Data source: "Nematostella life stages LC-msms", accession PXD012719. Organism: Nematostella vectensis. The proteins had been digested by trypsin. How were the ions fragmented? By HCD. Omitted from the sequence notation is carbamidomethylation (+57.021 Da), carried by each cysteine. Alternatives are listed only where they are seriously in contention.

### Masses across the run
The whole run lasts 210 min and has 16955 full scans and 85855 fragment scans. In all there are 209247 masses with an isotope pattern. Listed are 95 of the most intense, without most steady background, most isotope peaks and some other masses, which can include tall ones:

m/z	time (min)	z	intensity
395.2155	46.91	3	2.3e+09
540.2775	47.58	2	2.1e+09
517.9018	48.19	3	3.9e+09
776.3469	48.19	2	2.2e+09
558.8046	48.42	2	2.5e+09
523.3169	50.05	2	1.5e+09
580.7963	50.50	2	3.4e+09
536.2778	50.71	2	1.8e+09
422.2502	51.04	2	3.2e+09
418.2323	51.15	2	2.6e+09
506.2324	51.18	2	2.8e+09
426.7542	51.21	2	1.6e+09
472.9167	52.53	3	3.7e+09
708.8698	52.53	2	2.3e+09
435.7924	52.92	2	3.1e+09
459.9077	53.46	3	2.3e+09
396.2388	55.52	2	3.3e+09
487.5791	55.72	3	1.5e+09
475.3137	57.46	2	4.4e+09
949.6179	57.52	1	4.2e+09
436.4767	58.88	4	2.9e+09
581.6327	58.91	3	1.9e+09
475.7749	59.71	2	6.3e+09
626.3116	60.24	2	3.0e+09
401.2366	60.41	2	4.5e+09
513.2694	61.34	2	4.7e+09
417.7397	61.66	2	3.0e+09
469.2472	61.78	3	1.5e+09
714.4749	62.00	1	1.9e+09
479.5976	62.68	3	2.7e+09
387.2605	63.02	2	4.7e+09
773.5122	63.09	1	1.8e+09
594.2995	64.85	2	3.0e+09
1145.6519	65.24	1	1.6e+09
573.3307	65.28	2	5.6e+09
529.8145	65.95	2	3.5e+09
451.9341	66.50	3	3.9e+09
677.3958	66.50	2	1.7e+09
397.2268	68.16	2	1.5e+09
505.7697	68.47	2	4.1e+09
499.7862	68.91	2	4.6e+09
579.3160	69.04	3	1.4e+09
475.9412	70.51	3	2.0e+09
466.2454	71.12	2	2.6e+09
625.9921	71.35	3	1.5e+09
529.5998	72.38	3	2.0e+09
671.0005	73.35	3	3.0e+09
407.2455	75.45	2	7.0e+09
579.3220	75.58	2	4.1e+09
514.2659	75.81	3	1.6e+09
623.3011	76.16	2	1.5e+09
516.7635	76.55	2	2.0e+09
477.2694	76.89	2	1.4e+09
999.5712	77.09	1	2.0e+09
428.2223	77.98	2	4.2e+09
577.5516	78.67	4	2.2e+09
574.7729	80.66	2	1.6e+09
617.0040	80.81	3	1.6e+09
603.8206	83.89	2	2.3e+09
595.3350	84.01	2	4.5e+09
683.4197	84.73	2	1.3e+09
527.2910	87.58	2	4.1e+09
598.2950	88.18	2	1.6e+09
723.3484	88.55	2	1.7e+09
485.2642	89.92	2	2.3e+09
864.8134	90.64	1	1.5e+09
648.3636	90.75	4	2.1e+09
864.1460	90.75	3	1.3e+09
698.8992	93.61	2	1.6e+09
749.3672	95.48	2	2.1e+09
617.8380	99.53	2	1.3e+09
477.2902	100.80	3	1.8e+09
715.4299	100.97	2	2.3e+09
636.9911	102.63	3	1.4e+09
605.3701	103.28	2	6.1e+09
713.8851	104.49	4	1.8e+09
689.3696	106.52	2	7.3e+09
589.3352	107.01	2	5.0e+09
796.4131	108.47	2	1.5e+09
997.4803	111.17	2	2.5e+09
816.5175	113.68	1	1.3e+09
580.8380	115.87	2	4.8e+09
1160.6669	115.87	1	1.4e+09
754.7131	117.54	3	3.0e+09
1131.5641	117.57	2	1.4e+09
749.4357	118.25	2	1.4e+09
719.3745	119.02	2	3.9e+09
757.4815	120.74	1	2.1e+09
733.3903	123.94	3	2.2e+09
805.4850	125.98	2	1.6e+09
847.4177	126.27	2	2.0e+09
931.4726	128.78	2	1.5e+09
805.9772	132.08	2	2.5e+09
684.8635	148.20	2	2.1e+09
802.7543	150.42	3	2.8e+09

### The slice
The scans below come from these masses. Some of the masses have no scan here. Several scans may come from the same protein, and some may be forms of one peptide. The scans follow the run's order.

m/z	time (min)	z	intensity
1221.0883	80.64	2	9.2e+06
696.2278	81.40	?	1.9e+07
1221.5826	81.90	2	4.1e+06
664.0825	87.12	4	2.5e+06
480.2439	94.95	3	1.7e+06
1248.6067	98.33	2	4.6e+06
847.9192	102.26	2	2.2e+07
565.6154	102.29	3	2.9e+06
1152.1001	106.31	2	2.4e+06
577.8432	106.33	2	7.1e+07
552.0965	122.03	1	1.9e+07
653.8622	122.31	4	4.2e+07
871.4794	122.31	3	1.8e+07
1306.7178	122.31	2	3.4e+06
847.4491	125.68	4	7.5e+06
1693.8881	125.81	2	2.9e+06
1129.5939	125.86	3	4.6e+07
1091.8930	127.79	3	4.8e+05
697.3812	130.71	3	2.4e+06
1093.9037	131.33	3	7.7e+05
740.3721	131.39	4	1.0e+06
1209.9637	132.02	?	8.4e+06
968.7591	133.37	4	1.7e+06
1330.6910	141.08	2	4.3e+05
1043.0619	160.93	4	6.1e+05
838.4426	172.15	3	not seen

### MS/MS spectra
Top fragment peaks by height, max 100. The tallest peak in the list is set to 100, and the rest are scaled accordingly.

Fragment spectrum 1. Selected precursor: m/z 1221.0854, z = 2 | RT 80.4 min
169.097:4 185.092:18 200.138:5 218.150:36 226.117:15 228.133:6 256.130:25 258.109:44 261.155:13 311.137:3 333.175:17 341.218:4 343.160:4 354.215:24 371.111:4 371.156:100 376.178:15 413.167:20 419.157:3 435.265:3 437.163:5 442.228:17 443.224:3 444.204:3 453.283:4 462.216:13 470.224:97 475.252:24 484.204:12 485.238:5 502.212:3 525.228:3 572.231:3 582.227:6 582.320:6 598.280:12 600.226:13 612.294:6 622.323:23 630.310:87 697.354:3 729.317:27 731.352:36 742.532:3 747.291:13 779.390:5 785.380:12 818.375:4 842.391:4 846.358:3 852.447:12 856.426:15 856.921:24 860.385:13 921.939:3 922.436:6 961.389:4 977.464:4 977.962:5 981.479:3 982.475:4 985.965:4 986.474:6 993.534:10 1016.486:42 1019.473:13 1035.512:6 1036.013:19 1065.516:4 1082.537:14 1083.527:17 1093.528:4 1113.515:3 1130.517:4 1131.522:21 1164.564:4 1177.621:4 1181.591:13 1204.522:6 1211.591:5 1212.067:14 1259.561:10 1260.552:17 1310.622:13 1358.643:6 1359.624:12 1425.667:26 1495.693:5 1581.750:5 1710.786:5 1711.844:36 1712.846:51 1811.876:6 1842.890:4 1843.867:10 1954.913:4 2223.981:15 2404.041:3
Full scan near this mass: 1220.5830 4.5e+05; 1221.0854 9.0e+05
Labelled peaks: 218.150: y2, 333.175: y3, 462.216: y4, 630.310: y6, 731.352: y7, 860.385: y8, 1016.486: y10, 1130.517: y11, 1259.561: y12, 1358.643: y13, 1711.844: y16, 856.426: y16++, 1842.890: y17, 921.939: y17++, 985.965: y18++, 1035.512: y19++, 1083.527: b10, 1425.667: b13, 1581.750: b15, 1710.786: b16, 1811.876: b17, 2223.981: b21, 200.138: y2-H2O, 444.204: y4-H2O, 612.294: y6-H2O, 842.391: y8-H2O, 1113.515: y11-NH3, 977.464: y18-NH3++, 1065.516: b10-H2O, 1164.564: b11-H2O, 981.479: b19-H2O++, 1212.067: parent-H2O++, 258.109: internal AAD, 343.160: internal DVQ, 354.215: internal PQK, 413.167: internal PAED, 453.283: internal PQKV, 484.204: internal PAEDA, 582.320: internal PQKVE, 856.921: y16++ 13C, 922.436: y17++ 13C, 977.962: y18-NH3++ 13C, 986.474: y18++ 13C, 1712.846: y16 13C
Top hit: [+43.0058]-AAADVQMPQKVENGVETPAEDAK
Match confidence: 0.35
Source protein: Perilipin (NEMVEDRAFT_v1g237612, A7SZB9), if the peptide is right

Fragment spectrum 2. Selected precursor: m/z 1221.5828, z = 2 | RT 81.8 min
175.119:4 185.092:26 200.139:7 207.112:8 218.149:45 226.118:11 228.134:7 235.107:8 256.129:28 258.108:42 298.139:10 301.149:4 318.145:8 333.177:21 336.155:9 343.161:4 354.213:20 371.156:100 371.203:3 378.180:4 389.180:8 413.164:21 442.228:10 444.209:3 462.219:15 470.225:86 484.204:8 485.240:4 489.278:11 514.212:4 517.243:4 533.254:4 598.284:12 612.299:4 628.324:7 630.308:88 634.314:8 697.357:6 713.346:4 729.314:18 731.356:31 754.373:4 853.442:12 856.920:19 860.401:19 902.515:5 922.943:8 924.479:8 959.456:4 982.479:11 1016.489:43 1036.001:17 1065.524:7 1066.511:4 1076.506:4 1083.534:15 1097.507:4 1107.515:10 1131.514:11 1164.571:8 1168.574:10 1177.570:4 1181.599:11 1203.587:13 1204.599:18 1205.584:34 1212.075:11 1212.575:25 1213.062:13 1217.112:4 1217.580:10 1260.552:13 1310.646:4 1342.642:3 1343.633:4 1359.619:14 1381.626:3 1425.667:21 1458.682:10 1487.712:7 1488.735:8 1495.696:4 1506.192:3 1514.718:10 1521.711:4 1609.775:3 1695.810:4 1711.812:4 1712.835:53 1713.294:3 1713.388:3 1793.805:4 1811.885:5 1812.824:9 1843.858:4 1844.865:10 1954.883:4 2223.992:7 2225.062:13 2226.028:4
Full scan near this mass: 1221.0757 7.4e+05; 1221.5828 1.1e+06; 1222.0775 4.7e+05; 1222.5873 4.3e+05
Labelled peaks: 218.149: y2, 333.177: y3, 462.219: y4, 533.254: y5, 630.308: y6, 731.356: y7, 860.401: y8, 959.456: y9, 1016.489: y10, 1514.718: y14, 1711.812: b16, 1812.824: b17, 200.139: y2-H2O, 444.209: y4-H2O, 612.299: y6-H2O, 713.346: y7-H2O, 1066.511: b10-H2O, 1212.575: parent-H2O++, 1213.062: parent-NH3++, 258.108: internal AAD, 298.139: internal PAE, 343.161: internal DVQ, 413.164: internal PAED, 484.204: internal PAEDA
Top hit: AAADVQM[+15.9949]PQK[+27.9949]VENGVETPAEDAK
Match confidence: 0.40
Source protein: Perilipin (NEMVEDRAFT_v1g237612, A7SZB9), if the peptide is right

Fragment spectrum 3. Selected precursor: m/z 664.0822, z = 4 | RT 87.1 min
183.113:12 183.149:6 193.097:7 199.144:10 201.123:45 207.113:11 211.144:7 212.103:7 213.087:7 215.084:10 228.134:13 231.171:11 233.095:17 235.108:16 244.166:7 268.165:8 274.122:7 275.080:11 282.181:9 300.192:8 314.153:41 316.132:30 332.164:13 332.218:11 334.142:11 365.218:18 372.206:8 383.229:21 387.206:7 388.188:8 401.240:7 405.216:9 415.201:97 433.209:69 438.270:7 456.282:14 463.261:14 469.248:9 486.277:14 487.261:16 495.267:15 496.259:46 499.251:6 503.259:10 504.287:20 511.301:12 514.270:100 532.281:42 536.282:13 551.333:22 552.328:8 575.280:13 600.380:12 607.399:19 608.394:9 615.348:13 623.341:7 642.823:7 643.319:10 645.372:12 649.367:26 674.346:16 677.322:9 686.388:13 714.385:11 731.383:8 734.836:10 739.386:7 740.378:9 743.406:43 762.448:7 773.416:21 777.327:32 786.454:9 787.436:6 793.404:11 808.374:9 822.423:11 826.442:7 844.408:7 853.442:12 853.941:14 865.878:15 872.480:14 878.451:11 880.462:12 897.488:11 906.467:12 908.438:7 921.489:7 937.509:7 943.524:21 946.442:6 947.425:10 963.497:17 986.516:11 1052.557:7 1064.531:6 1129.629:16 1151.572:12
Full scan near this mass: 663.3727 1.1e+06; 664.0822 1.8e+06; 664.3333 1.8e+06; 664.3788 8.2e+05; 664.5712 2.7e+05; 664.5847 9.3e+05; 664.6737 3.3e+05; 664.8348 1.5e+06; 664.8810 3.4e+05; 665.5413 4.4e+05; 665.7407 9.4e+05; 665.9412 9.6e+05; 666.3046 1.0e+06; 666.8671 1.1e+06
Labelled peaks: 503.259: y4, 777.327: y6, 947.425: y8, 793.404: b6, 921.489: b7, 623.341: b10++, 739.386: b12++, 853.442: b14++, 415.201: y3-NH3, 880.462: b15-NH3++, 986.516: b17-H2O++, 853.941: b14++ 13C
Top hit: RTLMQYKPVQMTIDAVNCAQER selected as M+1
Match confidence: 0.30
Source protein: Perilipin (NEMVEDRAFT_v1g237612, A7SZB9), if the peptide is right

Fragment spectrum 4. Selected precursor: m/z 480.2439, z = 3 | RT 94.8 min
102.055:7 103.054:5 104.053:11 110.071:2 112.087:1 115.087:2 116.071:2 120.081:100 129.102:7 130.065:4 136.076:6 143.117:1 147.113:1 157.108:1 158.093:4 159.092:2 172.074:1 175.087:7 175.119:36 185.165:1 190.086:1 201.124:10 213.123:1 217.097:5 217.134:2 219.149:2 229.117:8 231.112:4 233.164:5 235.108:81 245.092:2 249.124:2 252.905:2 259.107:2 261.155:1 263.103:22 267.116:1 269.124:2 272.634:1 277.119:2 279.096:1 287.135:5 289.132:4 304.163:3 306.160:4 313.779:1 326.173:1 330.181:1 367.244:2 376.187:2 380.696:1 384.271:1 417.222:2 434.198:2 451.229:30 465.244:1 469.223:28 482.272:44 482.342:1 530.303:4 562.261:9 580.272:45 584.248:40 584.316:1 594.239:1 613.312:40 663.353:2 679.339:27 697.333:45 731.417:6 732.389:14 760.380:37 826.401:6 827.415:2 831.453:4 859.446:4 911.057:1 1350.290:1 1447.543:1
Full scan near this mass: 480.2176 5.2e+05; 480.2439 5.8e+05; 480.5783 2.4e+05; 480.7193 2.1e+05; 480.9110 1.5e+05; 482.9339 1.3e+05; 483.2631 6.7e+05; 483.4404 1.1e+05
Labelled peaks: 175.119: y1, 304.163: y2, 451.229: y3, 580.272: y4, 679.339: y5, 826.401: y6, 367.244: b3, 482.272: b4, 613.312: b5, 760.380: b6, 380.696: b6++, 859.446: b7, 157.108: y1-H2O, 158.093: y1-NH3, 287.135: y2-NH3, 434.198: y3-NH3, 562.261: y4-H2O, 465.244: b4-NH3, 732.389: a6, 831.453: a7, 201.124: internal ID-CO, 229.117: internal ID, 249.124: internal EF-CO, 259.107: internal EF-H2O, 277.119: internal EF, 326.173: internal PID, 376.187: internal FVE, 102.055: immonium E, 104.053: immonium M, 112.087: immonium R-NH3, 120.081: immonium F
Top hit: RPIDMFVEFER
Match confidence: 0.99
Source protein: Uncharacterized protein (NEMVEDRAFT_v1g240796, A7RUK0)

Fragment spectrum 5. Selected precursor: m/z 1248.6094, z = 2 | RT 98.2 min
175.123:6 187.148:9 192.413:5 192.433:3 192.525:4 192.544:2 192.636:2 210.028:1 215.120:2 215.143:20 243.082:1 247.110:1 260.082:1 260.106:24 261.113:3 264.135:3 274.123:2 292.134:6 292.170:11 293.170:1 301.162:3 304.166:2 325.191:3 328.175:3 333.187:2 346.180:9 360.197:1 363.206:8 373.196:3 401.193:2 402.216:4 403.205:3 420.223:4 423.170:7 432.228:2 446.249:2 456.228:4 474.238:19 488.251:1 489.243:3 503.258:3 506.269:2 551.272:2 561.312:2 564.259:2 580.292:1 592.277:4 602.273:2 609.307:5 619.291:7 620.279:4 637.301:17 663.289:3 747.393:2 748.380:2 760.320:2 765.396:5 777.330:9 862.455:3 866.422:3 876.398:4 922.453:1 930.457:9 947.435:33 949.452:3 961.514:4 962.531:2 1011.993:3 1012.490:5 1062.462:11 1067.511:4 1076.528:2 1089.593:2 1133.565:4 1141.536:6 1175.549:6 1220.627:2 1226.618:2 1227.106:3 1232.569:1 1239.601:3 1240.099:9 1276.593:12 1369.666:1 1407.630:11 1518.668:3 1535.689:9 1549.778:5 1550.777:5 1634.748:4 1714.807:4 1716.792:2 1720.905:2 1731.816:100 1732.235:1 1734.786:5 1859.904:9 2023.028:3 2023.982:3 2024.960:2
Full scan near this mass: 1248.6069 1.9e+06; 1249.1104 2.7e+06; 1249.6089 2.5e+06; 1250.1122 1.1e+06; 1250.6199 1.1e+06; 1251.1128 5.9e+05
Labelled peaks: 304.166: y2, 432.228: y3, 503.258: y4, 663.289: y5, 777.330: y6, 876.398: y7, 947.435: y8, 1062.462: y9, 1175.549: y10, 1276.593: y11, 1407.630: y12, 1535.689: y13, 1634.748: y14, 1731.816: y15, 866.422: y15++, 1859.904: y16, 930.457: y16++, 1011.993: y17++, 1141.536: y19++, 215.143: b2, 346.180: b3, 474.238: b4, 637.301: b5, 765.396: b6, 862.455: b7, 961.514: b8, 1089.593: b9, 1220.627: b10, 1549.778: b13, 1518.668: y13-NH3, 1714.807: y15-NH3, 1067.511: y18-NH3++, 328.175: b3-H2O, 456.228: b4-H2O, 619.291: b5-H2O, 620.279: b5-NH3, 747.393: b6-H2O, 748.380: b6-NH3, 187.148: a2, 609.307: a5, 1239.601: parent-H2O++, 1240.099: parent-NH3++, 260.106: internal MQ, 420.223: internal QYK, 423.170: internal MQY, 1012.490: y17++ 13C, 1550.777: b13 13C
Top hit: TLMQYKPVQMTIDAVNCAQER
Match confidence: 0.99
Source protein: Perilipin (NEMVEDRAFT_v1g237612, A7SZB9)

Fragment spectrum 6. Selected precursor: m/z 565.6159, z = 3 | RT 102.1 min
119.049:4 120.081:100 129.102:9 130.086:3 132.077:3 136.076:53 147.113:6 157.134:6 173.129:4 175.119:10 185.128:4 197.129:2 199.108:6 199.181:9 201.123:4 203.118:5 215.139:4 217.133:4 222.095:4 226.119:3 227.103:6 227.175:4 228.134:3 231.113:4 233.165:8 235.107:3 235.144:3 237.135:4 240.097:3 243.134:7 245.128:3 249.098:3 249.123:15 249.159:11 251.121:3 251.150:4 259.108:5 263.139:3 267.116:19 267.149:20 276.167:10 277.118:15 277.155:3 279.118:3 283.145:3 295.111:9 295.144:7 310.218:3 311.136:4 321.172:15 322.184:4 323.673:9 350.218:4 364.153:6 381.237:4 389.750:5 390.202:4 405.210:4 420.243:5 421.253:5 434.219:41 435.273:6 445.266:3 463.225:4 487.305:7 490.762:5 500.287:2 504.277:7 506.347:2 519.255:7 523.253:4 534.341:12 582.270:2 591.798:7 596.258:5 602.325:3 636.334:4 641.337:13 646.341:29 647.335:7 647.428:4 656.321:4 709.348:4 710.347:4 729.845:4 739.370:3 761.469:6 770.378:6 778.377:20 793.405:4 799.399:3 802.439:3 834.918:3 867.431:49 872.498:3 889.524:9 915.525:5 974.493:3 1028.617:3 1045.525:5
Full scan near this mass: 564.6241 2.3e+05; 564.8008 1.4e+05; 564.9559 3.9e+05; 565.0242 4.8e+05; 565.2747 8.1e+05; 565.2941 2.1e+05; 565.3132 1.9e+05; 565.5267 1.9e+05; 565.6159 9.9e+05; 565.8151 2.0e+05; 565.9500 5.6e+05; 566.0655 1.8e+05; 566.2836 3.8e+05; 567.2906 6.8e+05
Labelled peaks: 147.113: y1, 420.243: y4, 646.341: y6, 323.673: y6++, 793.405: y7, 263.139: b2, 463.225: b4, 739.370: b6, 129.102: y1-H2O, 130.086: y1-NH3, 245.128: b2-H2O, 235.144: a2, 364.153: internal YEA, 120.081: immonium F, 136.076: immonium Y
Top hit: VYEAYLYFPETATK
Match confidence: 0.99
Source protein: Perilipin (NEMVEDRAFT_v1g237612, A7SZB9)

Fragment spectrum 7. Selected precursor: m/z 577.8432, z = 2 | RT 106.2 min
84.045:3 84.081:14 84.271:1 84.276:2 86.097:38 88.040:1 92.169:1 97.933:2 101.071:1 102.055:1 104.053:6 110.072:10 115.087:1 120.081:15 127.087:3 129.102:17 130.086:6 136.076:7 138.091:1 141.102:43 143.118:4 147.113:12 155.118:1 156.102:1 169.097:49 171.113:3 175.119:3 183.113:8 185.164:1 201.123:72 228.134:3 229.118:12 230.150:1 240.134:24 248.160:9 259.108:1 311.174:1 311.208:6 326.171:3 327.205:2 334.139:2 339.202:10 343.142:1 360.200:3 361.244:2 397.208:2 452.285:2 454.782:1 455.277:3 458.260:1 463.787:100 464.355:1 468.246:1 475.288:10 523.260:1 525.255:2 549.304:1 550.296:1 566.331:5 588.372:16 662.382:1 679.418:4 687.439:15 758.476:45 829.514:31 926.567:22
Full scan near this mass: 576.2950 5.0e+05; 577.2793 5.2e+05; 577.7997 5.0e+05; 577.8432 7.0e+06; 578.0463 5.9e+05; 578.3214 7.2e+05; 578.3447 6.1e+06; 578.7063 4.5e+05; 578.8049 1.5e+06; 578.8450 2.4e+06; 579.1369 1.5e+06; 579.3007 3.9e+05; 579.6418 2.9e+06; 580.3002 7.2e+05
Labelled peaks: 147.113: y1, 248.160: y2, 361.244: y3, 475.288: y4, 588.372: y5, 687.439: y6, 758.476: y7, 829.514: y8, 926.567: y9, 463.787: y9++, 229.118: b2, 326.171: b3, 397.208: b4, 468.246: b5, 129.102: y1-H2O, 130.086: y1-NH3, 230.150: y2-H2O, 458.260: y4-NH3, 454.782: y9-H2O++, 455.277: y9-NH3++, 549.304: b6-H2O, 662.382: b7-H2O, 88.040: a1, 201.123: a2, 141.102: internal PA-CO, 143.118: internal AV-CO, 169.097: internal PA, 171.113: internal AV, 228.134: internal LN, 240.134: internal PAA, 327.205: internal VLN, 339.202: internal PAAV, 452.285: internal PAAVL, 566.331: internal PAAVLN, 84.081: immonium K-NH3, 86.097: immonium L/I
Top hit: DLPAAVLNLTK
Match confidence: 0.99
Source protein: Perilipin (NEMVEDRAFT_v1g237612, A7SZB9)

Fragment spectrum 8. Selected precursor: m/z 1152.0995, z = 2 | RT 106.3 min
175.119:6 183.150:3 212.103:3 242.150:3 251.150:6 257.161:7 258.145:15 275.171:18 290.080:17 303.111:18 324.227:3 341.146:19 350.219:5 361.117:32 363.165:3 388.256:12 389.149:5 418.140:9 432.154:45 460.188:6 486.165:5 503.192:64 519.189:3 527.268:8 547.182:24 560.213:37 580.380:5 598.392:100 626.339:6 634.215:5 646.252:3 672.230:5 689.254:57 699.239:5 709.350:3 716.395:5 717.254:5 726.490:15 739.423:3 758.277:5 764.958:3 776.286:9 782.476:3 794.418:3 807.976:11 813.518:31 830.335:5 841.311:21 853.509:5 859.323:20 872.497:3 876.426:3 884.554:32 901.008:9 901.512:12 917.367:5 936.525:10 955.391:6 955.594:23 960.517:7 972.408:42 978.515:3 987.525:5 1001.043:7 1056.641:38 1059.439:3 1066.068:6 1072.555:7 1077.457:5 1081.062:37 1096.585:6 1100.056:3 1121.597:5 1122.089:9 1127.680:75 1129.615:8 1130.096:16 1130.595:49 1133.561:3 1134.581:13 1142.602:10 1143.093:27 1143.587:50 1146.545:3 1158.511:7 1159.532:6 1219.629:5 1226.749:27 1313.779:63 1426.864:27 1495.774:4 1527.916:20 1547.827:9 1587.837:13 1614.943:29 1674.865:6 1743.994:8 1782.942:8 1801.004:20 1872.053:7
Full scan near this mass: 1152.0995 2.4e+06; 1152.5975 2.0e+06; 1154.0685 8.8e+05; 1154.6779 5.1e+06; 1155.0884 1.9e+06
Labelled peaks: 275.171: y2, 388.256: y3, 598.392: y5, 726.490: y6, 813.518: y7, 884.554: y8, 955.594: y9, 1056.641: y10, 1127.680: y11, 1226.749: y12, 1313.779: y13, 1426.864: y14, 1527.916: y15, 1614.943: y16, 807.976: y16++, 1743.994: y17, 872.497: y17++, 1801.004: y18, 901.008: y18++, 1872.053: y19, 936.525: y19++, 1001.043: y20++, 1081.062: y21++, 303.111: b2, 432.154: b3, 503.192: b4, 560.213: b5, 689.254: b6, 776.286: b7, 1077.457: b10, 257.161: y2-H2O, 258.145: y2-NH3, 1072.555: y21-NH3++, 758.277: b7-H2O, 859.323: b8-H2O, 972.408: b9-H2O, 1059.439: b10-H2O, 1158.511: b11-H2O, 1143.093: parent-H2O++, 1143.587: parent-NH3++, 242.150: internal IQ, 290.080: internal CE, 324.227: internal PLI, 361.117: internal CEA, 418.140: internal CEAG, 901.512: y18++ 13C
Top hit: [+43.0058]-VCEAGESTLSVATAASKPLIQK
Match confidence: 0.90
Source protein: Perilipin (NEMVEDRAFT_v1g237612, A7SZB9)

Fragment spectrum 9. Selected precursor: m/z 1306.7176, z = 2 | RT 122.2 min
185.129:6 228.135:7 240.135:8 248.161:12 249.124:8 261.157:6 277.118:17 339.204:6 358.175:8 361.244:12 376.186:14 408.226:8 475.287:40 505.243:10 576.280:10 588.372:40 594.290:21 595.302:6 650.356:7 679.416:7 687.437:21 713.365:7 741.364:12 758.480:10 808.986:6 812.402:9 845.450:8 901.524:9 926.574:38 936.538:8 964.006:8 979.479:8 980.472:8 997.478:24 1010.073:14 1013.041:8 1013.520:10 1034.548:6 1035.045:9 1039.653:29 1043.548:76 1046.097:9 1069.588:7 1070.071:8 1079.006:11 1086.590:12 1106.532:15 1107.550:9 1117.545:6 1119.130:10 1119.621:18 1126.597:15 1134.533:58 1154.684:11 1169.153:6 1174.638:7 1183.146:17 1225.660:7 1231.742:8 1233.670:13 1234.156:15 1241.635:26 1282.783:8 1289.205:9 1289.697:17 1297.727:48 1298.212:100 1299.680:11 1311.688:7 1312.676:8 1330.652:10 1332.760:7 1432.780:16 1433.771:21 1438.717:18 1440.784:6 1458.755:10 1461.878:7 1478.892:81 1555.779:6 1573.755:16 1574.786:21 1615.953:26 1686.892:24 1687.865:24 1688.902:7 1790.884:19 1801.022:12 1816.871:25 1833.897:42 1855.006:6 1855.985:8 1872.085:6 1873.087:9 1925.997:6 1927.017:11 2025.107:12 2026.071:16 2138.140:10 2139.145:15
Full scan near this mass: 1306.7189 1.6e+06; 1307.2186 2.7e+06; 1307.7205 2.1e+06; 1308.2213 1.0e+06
Compared with scan 7, the neutral mass is about 1457.75 Da heavier. Recurring here: that scan's y2, y3, y4, y5, y6, y7 and y9. Moved by the same mass: scan 7's b2 to 1686.892 (b15 here), b5 to 1925.997 (b18 here).
Labelled peaks: 248.161: y2, 361.244: y3, 475.287: y4, 588.372: y5, 687.437: y6, 758.480: y7, 926.574: y9, 1039.653: y10, 1154.684: y11, 1282.783: y12, 1478.892: y14, 1615.953: y15, 1801.022: y17, 1872.085: y18, 936.538: y18++, 1010.073: y19++, 1119.130: y21++, 277.118: b2, 376.186: b3, 594.290: b5, 741.364: b6, 812.402: b7, 997.478: b9, 1134.533: b10, 1330.652: b12, 1458.755: b13, 1573.755: b14, 1686.892: b15, 1925.997: b18, 1013.041: b19++, 2138.140: b20, 1069.588: b20++, 1126.597: b21++, 1183.146: b22++, 1233.670: b23++, 1461.878: y14-NH3, 358.175: b3-H2O, 505.243: b4-H2O, 576.280: b5-H2O, 979.479: b9-H2O, 1555.779: b14-H2O, 1174.638: b22-NH3++, 249.124: a2, 713.365: a6, 1297.727: parent-H2O++, 1298.212: parent-NH3++, 228.135: internal LN, 240.135: internal PAA, 339.204: internal PAAV, 1873.087: y18 13C, 1927.017: b18 13C, 2139.145: b20 13C
Top hit: EFVFAFANAHPVKDLPAAVLNLTK
Match confidence: 0.99
Source protein: Perilipin (NEMVEDRAFT_v1g237612, A7SZB9)

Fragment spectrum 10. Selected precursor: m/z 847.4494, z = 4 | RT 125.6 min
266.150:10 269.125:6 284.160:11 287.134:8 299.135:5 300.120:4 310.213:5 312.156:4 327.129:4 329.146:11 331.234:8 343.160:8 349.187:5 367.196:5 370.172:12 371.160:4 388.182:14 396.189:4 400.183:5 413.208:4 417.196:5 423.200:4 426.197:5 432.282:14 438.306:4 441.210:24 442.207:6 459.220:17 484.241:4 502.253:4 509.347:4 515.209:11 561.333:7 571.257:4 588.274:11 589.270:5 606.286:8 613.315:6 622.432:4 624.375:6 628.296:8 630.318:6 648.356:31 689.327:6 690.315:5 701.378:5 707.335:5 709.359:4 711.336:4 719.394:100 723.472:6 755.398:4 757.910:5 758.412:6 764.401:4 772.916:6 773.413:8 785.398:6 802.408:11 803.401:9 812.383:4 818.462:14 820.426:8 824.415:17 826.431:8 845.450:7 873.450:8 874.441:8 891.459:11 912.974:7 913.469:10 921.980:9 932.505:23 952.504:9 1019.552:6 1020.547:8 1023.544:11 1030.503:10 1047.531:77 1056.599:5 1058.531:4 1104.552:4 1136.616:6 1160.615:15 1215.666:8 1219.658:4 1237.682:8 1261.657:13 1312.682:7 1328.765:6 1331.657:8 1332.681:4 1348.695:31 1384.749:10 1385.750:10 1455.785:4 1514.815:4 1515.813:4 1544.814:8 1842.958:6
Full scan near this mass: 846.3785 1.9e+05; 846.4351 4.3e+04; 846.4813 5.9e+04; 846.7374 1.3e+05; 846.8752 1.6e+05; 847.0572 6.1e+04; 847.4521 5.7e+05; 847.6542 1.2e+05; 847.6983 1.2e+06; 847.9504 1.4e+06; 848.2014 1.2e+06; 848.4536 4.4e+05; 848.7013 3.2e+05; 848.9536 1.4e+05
Labelled peaks: 331.234: y3, 432.282: y4, 648.356: y6, 719.394: y7, 818.462: y8, 932.505: y9, 1047.531: y10, 1160.615: y11, 1261.657: y12, 1348.695: y13, 1544.814: y15, 772.916: y15++, 287.134: b3, 388.182: b4, 459.220: b5, 606.286: b6, 707.335: b7, 820.426: b8, 891.459: b9, 1019.552: b10, 1215.666: b12, 1328.765: b13, 1514.815: b15, 757.910: b15++, 1842.958: b18, 921.980: b18++, 701.378: y7-H2O, 1030.503: y10-NH3, 1331.657: y13-NH3, 764.401: y15-NH3++, 1455.785: y28-H2O++, 269.125: b3-H2O, 370.172: b4-H2O, 371.160: b4-NH3, 441.210: b5-H2O, 588.274: b6-H2O, 689.327: b7-H2O, 690.315: b7-NH3, 802.408: b8-H2O, 873.450: b9-H2O, 912.974: b18-H2O++, 913.469: b18-NH3++, 266.150: internal PVS-H2O, 284.160: internal PVS, 310.213: internal PVI, 312.156: internal DPV, 327.129: internal NDP, 329.146: internal VND, 343.160: internal EVN, 400.183: internal GEVN, 417.196: internal STID, 426.197: internal VNDP, 438.306: internal KPVI, 613.315: internal PVSTID, 758.412: b15++ 13C, 773.413: y15++ 13C, 1515.813: b15 13C
Top hit: ATNTAFTLAKPVIGEVNDPVSTIDNVASETLAK
Match confidence: 0.99
Source protein: Perilipin (NEMVEDRAFT_v1g237612, A7SZB9)

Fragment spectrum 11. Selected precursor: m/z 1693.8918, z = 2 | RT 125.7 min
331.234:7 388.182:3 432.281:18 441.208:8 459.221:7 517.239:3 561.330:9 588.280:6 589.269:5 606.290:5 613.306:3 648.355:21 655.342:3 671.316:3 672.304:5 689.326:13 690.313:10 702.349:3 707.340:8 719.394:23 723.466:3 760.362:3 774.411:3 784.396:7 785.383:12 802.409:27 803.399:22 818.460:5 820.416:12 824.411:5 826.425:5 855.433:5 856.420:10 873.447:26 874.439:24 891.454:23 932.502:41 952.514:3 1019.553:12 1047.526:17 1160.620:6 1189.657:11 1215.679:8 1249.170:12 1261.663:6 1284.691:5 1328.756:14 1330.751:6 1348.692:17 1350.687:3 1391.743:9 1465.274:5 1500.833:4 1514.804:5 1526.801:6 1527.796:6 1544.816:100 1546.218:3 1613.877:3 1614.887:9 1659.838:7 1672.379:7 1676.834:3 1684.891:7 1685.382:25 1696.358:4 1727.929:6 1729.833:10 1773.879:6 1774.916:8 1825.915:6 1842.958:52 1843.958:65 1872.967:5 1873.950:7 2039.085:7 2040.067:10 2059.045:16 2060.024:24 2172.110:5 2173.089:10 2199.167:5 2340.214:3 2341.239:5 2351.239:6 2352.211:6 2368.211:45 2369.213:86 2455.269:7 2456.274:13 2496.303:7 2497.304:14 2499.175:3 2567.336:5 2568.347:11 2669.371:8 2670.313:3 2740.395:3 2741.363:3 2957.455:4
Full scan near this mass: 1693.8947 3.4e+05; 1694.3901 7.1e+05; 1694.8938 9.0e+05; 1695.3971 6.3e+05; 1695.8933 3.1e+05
Same neutral mass as scan 10, at another charge and at about the same time. Shared peaks include scan 10's y7, y8, y9, y10, y11, y12, y13 and y15.
Labelled peaks: 331.234: y3, 432.281: y4, 561.330: y5, 648.355: y6, 719.394: y7, 818.460: y8, 932.502: y9, 1047.526: y10, 1160.620: y11, 1261.663: y12, 1348.692: y13, 1544.816: y15, 1659.838: y16, 1773.879: y17, 1872.967: y18, 2059.045: y20, 2172.110: y21, 2368.211: y23, 2496.303: y24, 2567.336: y25, 388.182: b4, 459.221: b5, 606.290: b6, 707.340: b7, 820.416: b8, 891.454: b9, 1019.553: b10, 1215.679: b12, 1328.756: b13, 1514.804: b15, 1613.877: b16, 1727.929: b17, 1842.958: b18, 2039.085: b20, 2340.214: b23, 2455.269: b24, 1526.801: y15-H2O, 1527.796: y15-NH3, 2351.239: y23-NH3, 441.208: b5-H2O, 588.280: b6-H2O, 589.269: b6-NH3, 689.326: b7-H2O, 690.313: b7-NH3, 802.409: b8-H2O, 803.399: b8-NH3, 873.447: b9-H2O, 874.439: b9-NH3, 1825.915: b18-NH3, 1684.891: parent-H2O++, 1685.382: parent-NH3++, 1843.958: b18 13C, 2369.213: y23 13C, 2456.274: b24 13C, 2497.304: y24 13C, 2568.347: y25 13C
Top hit: ATNTAFTLAKPVIGEVNDPVSTIDNVASETLAK
Match confidence: 0.99
Source protein: Perilipin (NEMVEDRAFT_v1g237612, A7SZB9)

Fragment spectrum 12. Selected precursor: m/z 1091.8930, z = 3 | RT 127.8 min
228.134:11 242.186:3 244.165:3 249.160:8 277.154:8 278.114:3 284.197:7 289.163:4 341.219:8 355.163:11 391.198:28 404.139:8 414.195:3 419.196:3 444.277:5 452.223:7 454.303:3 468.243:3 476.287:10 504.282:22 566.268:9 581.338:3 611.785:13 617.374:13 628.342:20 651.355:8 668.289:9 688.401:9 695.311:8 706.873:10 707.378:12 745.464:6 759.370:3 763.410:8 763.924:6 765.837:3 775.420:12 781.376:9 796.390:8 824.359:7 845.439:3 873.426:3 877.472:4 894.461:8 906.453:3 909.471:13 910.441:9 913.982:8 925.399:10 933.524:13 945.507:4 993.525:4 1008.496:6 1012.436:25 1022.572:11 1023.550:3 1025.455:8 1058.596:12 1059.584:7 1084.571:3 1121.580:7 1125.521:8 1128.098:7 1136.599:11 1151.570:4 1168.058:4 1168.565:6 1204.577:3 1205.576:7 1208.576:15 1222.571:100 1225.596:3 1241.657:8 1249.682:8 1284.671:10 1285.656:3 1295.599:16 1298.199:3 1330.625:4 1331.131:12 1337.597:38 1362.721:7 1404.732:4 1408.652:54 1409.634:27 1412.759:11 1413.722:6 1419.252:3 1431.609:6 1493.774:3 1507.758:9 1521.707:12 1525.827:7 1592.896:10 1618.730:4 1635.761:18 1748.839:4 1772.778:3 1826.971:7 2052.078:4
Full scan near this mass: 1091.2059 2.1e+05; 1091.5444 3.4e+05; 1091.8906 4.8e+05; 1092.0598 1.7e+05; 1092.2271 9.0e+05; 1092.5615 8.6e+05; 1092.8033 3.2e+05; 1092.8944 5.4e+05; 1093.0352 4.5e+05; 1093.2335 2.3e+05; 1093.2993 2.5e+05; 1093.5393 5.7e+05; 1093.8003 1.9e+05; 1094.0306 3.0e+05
Labelled peaks: 289.163: y2, 452.223: y3, 566.268: y4, 695.311: y5, 824.359: y6, 925.399: y7, 1012.436: y8, 1125.521: y9, 1222.571: y10, 611.785: y10++, 1337.597: y11, 1408.652: y12, 1521.707: y13, 1635.761: y14, 1748.839: y15, 277.154: b2, 391.198: b3, 504.282: b4, 617.374: b5, 745.464: b6, 1058.596: b9, 1284.671: b11, 1412.759: b12, 706.873: b12++, 1525.827: b13, 763.410: b13++, 933.524: b16++, 2052.078: b18, 1204.577: y10-H2O, 1618.730: y14-NH3, 249.160: a2, 476.287: a4, 228.134: internal NI, 242.186: internal LK, 278.114: internal YN, 341.219: internal NIL, 355.163: internal PEQ, 454.303: internal IINL, 468.243: internal PEQI, 668.289: internal PDTPEQ, 707.378: b12++ 13C
Top hit: IYNILKPDTPEQIINLADPLSTEENYNR
Match confidence: 0.99
Source protein: Nuclear pore complex protein Nup88 (NEMVEDRAFT_v1g110975, A7SAH3)

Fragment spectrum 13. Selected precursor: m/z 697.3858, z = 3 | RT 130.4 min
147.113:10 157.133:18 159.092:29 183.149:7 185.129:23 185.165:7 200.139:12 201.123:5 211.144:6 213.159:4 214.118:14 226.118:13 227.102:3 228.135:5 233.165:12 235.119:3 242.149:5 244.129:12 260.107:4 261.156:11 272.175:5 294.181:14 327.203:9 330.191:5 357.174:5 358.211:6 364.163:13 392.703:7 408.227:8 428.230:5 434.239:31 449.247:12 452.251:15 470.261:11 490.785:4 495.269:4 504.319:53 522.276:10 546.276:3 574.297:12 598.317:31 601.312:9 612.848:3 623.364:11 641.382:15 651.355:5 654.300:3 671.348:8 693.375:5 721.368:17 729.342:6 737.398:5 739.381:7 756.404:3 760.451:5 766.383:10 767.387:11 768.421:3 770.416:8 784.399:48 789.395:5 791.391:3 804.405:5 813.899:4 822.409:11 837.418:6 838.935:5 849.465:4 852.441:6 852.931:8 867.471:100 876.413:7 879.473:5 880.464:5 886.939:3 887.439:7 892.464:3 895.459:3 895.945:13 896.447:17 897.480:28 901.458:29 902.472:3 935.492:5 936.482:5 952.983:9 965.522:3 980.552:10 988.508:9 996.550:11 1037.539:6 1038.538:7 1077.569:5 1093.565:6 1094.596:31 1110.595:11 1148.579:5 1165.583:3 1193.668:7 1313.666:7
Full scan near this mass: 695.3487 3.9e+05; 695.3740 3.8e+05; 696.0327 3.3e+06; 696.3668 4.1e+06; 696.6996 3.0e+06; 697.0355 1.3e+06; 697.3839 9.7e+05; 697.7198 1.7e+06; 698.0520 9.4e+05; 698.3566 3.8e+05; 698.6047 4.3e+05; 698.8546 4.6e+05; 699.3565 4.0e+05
Labelled peaks: 147.113: y1, 294.181: y2, 504.319: y4, 641.382: y5, 770.416: y6, 867.471: y7, 434.239: y7++, 980.552: y8, 490.785: y8++, 1094.596: y9, 1193.668: y10, 357.174: b3, 470.261: b4, 598.317: b5, 784.399: b6, 392.703: b6++, 897.480: b7, 449.247: b7++, 996.550: b8, 1110.595: b9, 849.465: y7-H2O, 1077.569: y9-NH3, 452.251: b4-H2O, 766.383: b6-H2O, 879.473: b7-H2O, 880.464: b7-NH3, 1093.565: b9-NH3, 756.404: a6, 183.149: internal LP-CO, 185.165: internal LV-CO, 200.139: internal NL-CO, 211.144: internal LP, 213.159: internal LV, 214.118: internal VN, 227.102: internal PE, 228.135: internal NL, 235.119: internal HP, 242.149: internal LQ, 244.129: internal DK, 327.203: internal LVN, 358.211: internal PLF, 364.163: internal PEH, 428.230: internal LQW, 495.269: internal HPLF, 574.297: internal PEHPL, 721.368: internal PEHPLF, 159.092: immonium W
Top hit: [+42.0106]-ADKLQWLVNLPEHPLFK
Match confidence: 0.99
Source protein: Nuclear pore complex protein Nup88 (NEMVEDRAFT_v1g110975, A7SAH3)

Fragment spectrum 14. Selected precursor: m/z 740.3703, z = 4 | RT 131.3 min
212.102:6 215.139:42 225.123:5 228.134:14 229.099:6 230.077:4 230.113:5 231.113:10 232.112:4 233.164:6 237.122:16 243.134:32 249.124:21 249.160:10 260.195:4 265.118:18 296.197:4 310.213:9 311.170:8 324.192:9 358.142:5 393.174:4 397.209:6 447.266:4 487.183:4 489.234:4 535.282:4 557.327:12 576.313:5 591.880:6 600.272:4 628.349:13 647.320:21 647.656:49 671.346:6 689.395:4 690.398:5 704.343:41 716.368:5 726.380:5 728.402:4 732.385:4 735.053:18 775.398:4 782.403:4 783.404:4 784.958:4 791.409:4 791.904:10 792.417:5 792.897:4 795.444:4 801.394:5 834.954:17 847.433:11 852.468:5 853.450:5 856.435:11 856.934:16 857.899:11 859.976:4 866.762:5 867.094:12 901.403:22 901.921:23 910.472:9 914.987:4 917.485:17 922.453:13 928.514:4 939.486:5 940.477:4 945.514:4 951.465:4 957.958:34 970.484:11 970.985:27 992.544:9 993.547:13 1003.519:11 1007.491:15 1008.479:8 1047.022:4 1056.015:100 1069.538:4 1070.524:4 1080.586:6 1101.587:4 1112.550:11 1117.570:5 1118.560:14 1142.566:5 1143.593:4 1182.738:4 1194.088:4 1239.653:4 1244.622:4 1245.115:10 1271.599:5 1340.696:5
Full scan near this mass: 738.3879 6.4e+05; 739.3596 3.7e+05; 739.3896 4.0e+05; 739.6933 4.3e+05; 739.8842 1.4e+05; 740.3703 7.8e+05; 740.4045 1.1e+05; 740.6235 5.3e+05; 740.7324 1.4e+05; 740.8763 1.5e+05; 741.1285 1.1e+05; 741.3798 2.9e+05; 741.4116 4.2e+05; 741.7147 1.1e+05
Labelled peaks: 397.209: y3, 1271.599: y10, 857.899: y14++, 901.403: y15++, 957.958: y16++, 1007.491: y17++, 1056.015: y18++, 704.343: y18+++, 1112.550: y19++, 1194.088: y20++, 1244.622: y21++, 243.134: b2, 311.170: y5-H2O++, 1047.022: y18-H2O++, 225.123: b2-H2O, 324.192: b3-H2O, 716.368: b6-H2O, 1340.696: b12-H2O, 834.954: b15-H2O++, 215.139: a2, 310.213: internal IPV, 393.174: internal QTY, 1245.115: y21++ 13C
Top hit: ELVQTYIPVLSDAEKEMKDELESYK selected as M+1
Match confidence: 0.85
Source protein: Nuclear pore complex protein Nup88 (NEMVEDRAFT_v1g110975, A7SAH3)

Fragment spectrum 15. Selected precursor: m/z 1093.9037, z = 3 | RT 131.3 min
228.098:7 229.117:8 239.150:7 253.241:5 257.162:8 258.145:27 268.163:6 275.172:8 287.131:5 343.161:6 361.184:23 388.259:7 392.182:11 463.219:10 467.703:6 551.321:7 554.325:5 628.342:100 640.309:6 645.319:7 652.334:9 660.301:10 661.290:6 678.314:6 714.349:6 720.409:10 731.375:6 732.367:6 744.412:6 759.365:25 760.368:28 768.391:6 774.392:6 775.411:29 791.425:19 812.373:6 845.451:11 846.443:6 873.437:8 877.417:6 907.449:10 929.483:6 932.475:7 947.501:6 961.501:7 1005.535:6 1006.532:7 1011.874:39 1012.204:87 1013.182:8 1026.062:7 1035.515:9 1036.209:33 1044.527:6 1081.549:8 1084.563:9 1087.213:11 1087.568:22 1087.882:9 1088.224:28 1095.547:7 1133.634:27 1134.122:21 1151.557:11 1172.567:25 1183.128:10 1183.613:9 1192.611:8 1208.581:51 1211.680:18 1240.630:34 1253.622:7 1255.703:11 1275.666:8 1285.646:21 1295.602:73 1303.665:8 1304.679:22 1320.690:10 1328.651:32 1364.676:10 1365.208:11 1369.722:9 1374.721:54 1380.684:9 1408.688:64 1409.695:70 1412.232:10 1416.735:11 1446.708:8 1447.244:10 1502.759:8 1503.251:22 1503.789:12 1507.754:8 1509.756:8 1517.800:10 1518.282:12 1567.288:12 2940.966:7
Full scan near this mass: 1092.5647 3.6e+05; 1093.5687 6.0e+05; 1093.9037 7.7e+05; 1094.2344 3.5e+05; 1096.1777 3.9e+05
Labelled peaks: 275.172: y2, 388.259: y3, 551.321: y4, 1192.611: y9, 1320.690: y10, 1183.128: y19++, 1240.630: y20++, 1304.679: y21++, 1412.232: y23++, 1011.874: y25+++, 343.161: b4, 1303.665: b12, 652.334: b12++, 1416.735: b13, 1364.676: b24++, 1502.759: b26++, 257.162: y2-H2O, 258.145: y2-NH3, 947.501: y7-H2O, 1044.527: y17-NH3++, 228.098: b3-H2O, 1285.646: b12-H2O, 907.449: b17-NH3++, 1035.515: b19-NH3++, 1275.666: a12, 1087.568: parent-H2O+++, 1087.882: parent-NH3+++, 1012.204: y25+++ 13C, 1088.224: parent-NH3+++ 13C, 1503.251: b26++ 13C
Top hit: SSAPLSQKDFLEILTEAQQNLREEYIQK selected as M+1
Match confidence: 0.90
Source protein: Nuclear pore complex protein Nup88 (NEMVEDRAFT_v1g110975, A7SAH3)

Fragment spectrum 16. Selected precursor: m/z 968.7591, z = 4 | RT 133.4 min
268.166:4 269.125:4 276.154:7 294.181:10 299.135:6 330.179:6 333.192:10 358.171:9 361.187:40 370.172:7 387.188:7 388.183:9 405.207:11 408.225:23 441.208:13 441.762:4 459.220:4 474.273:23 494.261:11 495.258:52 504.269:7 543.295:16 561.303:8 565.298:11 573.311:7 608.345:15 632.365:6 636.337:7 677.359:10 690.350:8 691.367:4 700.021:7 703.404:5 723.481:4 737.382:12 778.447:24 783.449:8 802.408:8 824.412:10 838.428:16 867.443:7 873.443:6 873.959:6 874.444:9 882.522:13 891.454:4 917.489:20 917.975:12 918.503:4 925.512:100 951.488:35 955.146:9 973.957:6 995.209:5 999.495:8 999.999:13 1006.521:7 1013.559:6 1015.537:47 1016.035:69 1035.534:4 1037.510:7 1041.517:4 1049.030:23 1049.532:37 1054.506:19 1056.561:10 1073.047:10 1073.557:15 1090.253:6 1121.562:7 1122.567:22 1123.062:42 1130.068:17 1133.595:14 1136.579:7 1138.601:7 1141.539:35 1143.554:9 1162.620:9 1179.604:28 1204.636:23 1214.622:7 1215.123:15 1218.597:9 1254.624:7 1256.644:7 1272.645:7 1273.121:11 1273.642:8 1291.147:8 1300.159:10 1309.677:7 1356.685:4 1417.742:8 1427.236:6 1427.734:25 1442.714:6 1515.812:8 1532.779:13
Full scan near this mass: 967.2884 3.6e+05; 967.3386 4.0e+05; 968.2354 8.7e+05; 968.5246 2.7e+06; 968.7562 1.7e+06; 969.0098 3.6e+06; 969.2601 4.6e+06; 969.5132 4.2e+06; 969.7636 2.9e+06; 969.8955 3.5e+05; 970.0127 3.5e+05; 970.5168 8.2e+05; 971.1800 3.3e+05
Against scan 11, this peptide measures about 485.24 Da heavier. Recurring here: that scan's b4, b5 and b9. Moved by the same mass: that scan's y6 to 1133.595 (y10 here), y7 to 1204.636 (y11 here), y9 to 1417.742 (y13 here), y10 to 1532.779 (y14 here).
Labelled peaks: 276.154: y2, 504.269: y4, 632.365: y5, 703.404: y6, 1133.595: y10, 1204.636: y11, 1417.742: y13, 1532.779: y14, 873.959: y16++, 917.489: y17++, 1015.537: y19++, 677.359: y19+++, 1073.047: y20++, 1130.068: y21++, 1179.604: y22++, 1272.645: y24++, 1427.236: y27++, 1138.601: y32+++, 388.183: b4, 459.220: b5, 891.454: b9, 608.345: b12++, 387.188: y3-H2O, 1006.521: y19-H2O++, 1121.562: y21-NH3++, 269.125: b3-H2O, 370.172: b4-H2O, 441.208: b5-H2O, 802.408: b8-H2O, 873.443: b9-H2O, 874.444: b9-NH3, 1016.035: y19++ 13C, 1073.557: y20++ 13C
Top hit: ATNTAFTLAKPVIGEVNDPVSTIDNVASETLAKVEEK
Match confidence: 0.99
Source protein: Perilipin (NEMVEDRAFT_v1g237612, A7SZB9)

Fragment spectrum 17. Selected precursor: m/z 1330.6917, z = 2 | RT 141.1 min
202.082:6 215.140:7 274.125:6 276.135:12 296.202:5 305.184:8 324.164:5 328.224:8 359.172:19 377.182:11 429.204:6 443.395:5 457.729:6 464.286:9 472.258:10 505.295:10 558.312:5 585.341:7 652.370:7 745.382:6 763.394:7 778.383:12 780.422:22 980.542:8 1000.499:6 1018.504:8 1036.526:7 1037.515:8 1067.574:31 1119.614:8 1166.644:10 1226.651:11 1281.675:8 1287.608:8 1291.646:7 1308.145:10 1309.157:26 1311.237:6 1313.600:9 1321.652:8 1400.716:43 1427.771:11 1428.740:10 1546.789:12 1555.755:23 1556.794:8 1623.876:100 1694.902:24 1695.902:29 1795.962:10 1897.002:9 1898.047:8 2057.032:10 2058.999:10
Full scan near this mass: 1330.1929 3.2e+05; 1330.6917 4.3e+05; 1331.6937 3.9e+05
Labelled peaks: 305.184: y3, 505.295: y5, 652.370: y6, 780.422: y7, 980.542: y9, 1067.574: y10, 1166.644: y11, 1427.771: y13, 1623.876: y15, 1694.902: y16, 1795.962: y17, 1897.002: y18, 2057.032: y19, 276.135: b2, 377.182: b3, 763.394: b6, 1036.526: b9, 359.172: b3-H2O, 472.258: b4-H2O, 585.341: b5-H2O, 745.382: b6-H2O, 1018.504: b9-H2O, 215.140: internal TL, 274.125: internal LC, 328.224: internal TLL, 1695.902: y16 13C
Top hit: FQTLLCTTAPVFNVSSLQFSITGK selected as M+1
Match confidence: 0.99
Source protein: Nuclear pore complex protein Nup88 (NEMVEDRAFT_v1g110975, A7SAH3)

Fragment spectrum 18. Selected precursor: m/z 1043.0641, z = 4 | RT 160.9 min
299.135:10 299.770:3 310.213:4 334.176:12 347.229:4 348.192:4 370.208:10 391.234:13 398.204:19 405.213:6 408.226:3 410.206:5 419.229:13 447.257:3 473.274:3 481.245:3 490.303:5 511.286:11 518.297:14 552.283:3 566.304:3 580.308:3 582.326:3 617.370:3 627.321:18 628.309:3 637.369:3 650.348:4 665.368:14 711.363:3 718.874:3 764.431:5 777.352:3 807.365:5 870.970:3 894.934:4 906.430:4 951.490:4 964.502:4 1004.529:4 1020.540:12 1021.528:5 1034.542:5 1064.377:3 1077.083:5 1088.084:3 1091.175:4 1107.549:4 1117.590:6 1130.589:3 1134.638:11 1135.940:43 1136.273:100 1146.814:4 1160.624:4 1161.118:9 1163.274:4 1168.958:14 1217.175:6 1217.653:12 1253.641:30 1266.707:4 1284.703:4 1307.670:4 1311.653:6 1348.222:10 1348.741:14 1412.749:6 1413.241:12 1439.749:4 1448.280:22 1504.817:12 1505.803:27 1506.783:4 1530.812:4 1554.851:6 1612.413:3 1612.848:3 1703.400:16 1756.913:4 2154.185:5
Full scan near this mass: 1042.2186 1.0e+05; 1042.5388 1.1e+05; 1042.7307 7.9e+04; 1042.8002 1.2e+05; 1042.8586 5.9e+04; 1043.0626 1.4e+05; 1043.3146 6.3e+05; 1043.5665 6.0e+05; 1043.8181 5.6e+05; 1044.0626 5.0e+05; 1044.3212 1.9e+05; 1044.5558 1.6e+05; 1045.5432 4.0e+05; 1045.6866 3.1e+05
Labelled peaks: 347.229: y3, 807.365: y7, 906.430: y8, 1253.641: y11, 627.321: y11++, 1160.624: y20++, 1217.175: y21++, 1266.707: y22++, 1348.222: y23++, 1412.749: y24++, 1448.280: y25++, 1504.817: y26++, 1703.400: y30++, 1135.940: y30+++, 1168.958: y31+++, 419.229: b4, 518.297: b5, 665.368: b6, 764.431: b7, 1439.749: y25-NH3++, 1130.589: b21-NH3++, 391.234: a4, 490.303: a5, 637.369: a6, 299.135: internal PSN, 334.176: internal AYV, 348.192: internal LAY, 398.204: internal VPSN, 410.206: internal YVF, 447.257: internal LAYV, 481.245: internal AYVF, 511.286: internal PSNVI, 582.326: internal PSNVIA, 1136.273: y30+++ 13C, 1161.118: y20++ 13C, 1413.241: y24++ 13C
Top hit: ALAYVFVPSNVIAEYVLSSRPVQWIIPHIVSEEDLSK
Match confidence: 0.90
Source protein: Perilipin (NEMVEDRAFT_v1g237612, A7SZB9)

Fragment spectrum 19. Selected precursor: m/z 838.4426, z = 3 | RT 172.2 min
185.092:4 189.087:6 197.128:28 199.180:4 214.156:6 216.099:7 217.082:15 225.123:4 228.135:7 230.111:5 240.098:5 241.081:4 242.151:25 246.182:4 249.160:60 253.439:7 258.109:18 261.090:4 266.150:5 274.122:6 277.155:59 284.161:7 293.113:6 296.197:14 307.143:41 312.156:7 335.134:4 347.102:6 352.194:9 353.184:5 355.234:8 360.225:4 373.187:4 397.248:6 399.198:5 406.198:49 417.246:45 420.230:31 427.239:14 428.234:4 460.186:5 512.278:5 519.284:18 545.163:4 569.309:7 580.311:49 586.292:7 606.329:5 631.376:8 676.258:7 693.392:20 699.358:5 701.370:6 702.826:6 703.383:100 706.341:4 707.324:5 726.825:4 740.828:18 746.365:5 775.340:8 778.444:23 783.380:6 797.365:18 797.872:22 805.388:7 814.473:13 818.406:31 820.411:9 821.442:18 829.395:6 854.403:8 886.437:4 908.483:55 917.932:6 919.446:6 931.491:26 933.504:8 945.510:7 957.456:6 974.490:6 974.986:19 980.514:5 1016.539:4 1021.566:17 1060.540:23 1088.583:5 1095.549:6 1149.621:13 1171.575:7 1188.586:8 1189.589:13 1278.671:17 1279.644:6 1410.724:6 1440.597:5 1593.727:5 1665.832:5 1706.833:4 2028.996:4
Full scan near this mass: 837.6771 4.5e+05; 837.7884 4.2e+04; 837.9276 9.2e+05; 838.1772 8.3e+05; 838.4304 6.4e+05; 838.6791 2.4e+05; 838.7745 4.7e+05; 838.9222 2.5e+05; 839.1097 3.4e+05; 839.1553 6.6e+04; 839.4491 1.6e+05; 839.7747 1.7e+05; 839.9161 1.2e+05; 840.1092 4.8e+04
Labelled peaks: 246.182: y2, 360.225: y3, 417.246: y4, 580.311: y5, 693.392: y6, 821.442: y7, 908.483: y8, 1021.566: y9, 1149.621: y10, 1278.671: y11, 277.155: b2, 406.198: b3, 519.284: b4, 814.473: b7, 945.510: b8, 1016.539: b9, 249.160: a2, 274.122: internal MAA, 296.197: internal PVV, 335.134: internal YGN, 427.239: internal PVVM, 569.309: internal PVVMAA
Top hit: LYELPVVMAAM[+15.9949]EQLSQIYGNVK selected as M+1
Match confidence: 0.90
Source protein: Perilipin (NEMVEDRAFT_v1g237612, A7SZB9)

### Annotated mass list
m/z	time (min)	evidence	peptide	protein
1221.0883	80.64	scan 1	[+43.0058]-AAADVQMPQKVENGVETPAEDAK (only a guess)	Perilipin (A7SZB9), if the peptide is right
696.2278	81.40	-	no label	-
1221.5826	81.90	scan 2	AAADVQM[+15.9949]PQK[+27.9949]VENGVETPAEDAK (only a guess)	Perilipin (A7SZB9), if the peptide is right
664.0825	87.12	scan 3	RTLMQYKPVQMTIDAVNCAQER selected as M+1 (only a guess)	Perilipin (A7SZB9), if the peptide is right
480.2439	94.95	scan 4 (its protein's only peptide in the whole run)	RPIDMFVEFER	Uncharacterized protein (A7RUK0) (rests on one peptide)
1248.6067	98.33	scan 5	TLMQYKPVQMTIDAVNCAQER	Perilipin (A7SZB9)
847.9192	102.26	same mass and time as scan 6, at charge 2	VYEAYLYFPETATK	Perilipin (A7SZB9)
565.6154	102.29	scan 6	VYEAYLYFPETATK	Perilipin (A7SZB9)
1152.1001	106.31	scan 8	[+43.0058]-VCEAGESTLSVATAASKPLIQK	Perilipin (A7SZB9)
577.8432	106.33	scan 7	DLPAAVLNLTK	Perilipin (A7SZB9)
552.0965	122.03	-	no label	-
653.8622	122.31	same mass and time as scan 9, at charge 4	EFVFAFANAHPVKDLPAAVLNLTK	Perilipin (A7SZB9)
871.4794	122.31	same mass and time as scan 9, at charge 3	EFVFAFANAHPVKDLPAAVLNLTK	Perilipin (A7SZB9)
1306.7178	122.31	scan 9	EFVFAFANAHPVKDLPAAVLNLTK	Perilipin (A7SZB9)
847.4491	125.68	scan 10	ATNTAFTLAKPVIGEVNDPVSTIDNVASETLAK	Perilipin (A7SZB9)
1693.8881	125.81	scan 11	ATNTAFTLAKPVIGEVNDPVSTIDNVASETLAK	Perilipin (A7SZB9)
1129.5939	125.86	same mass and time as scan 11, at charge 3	ATNTAFTLAKPVIGEVNDPVSTIDNVASETLAK	Perilipin (A7SZB9)
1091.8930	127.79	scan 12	IYNILKPDTPEQIINLADPLSTEENYNR	Nuclear pore complex protein Nup88 (A7SAH3)
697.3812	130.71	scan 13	[+42.0106]-ADKLQWLVNLPEHPLFK	Nuclear pore complex protein Nup88 (A7SAH3)
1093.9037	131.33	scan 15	SSAPLSQKDFLEILTEAQQNLREEYIQK selected as M+1	Nuclear pore complex protein Nup88 (A7SAH3)
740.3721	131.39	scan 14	ELVQTYIPVLSDAEKEMKDELESYK selected as M+1	Nuclear pore complex protein Nup88 (A7SAH3)
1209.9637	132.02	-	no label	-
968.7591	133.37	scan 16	ATNTAFTLAKPVIGEVNDPVSTIDNVASETLAKVEEK	Perilipin (A7SZB9)
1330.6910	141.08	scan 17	FQTLLCTTAPVFNVSSLQFSITGK selected as M+1	Nuclear pore complex protein Nup88 (A7SAH3)
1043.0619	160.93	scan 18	ALAYVFVPSNVIAEYVLSSRPVQWIIPHIVSEEDLSK	Perilipin (A7SZB9)
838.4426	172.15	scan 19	LYELPVVMAAM[+15.9949]EQLSQIYGNVK selected as M+1	Perilipin (A7SZB9)

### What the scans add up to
- Scans 5, 6, 7, 8, 9, 10, 11, 16, 18 and 19: 9 peptides of Perilipin (NEMVEDRAFT_v1g237612, A7SZB9). These scans cover residues 30-51, 60-118, 218-238, 253-266, 277-300 and 313-349 of its 369 residues. Scans 1, 2 and 3 may belong here too.
- Scans 12, 13, 14, 15 and 17: 5 peptides of Nuclear pore complex protein Nup88 (NEMVEDRAFT_v1g110975, A7SAH3). These scans cover residues 2-18, 72-95, 173-200, 541-568 and 634-658 of its 671 residues.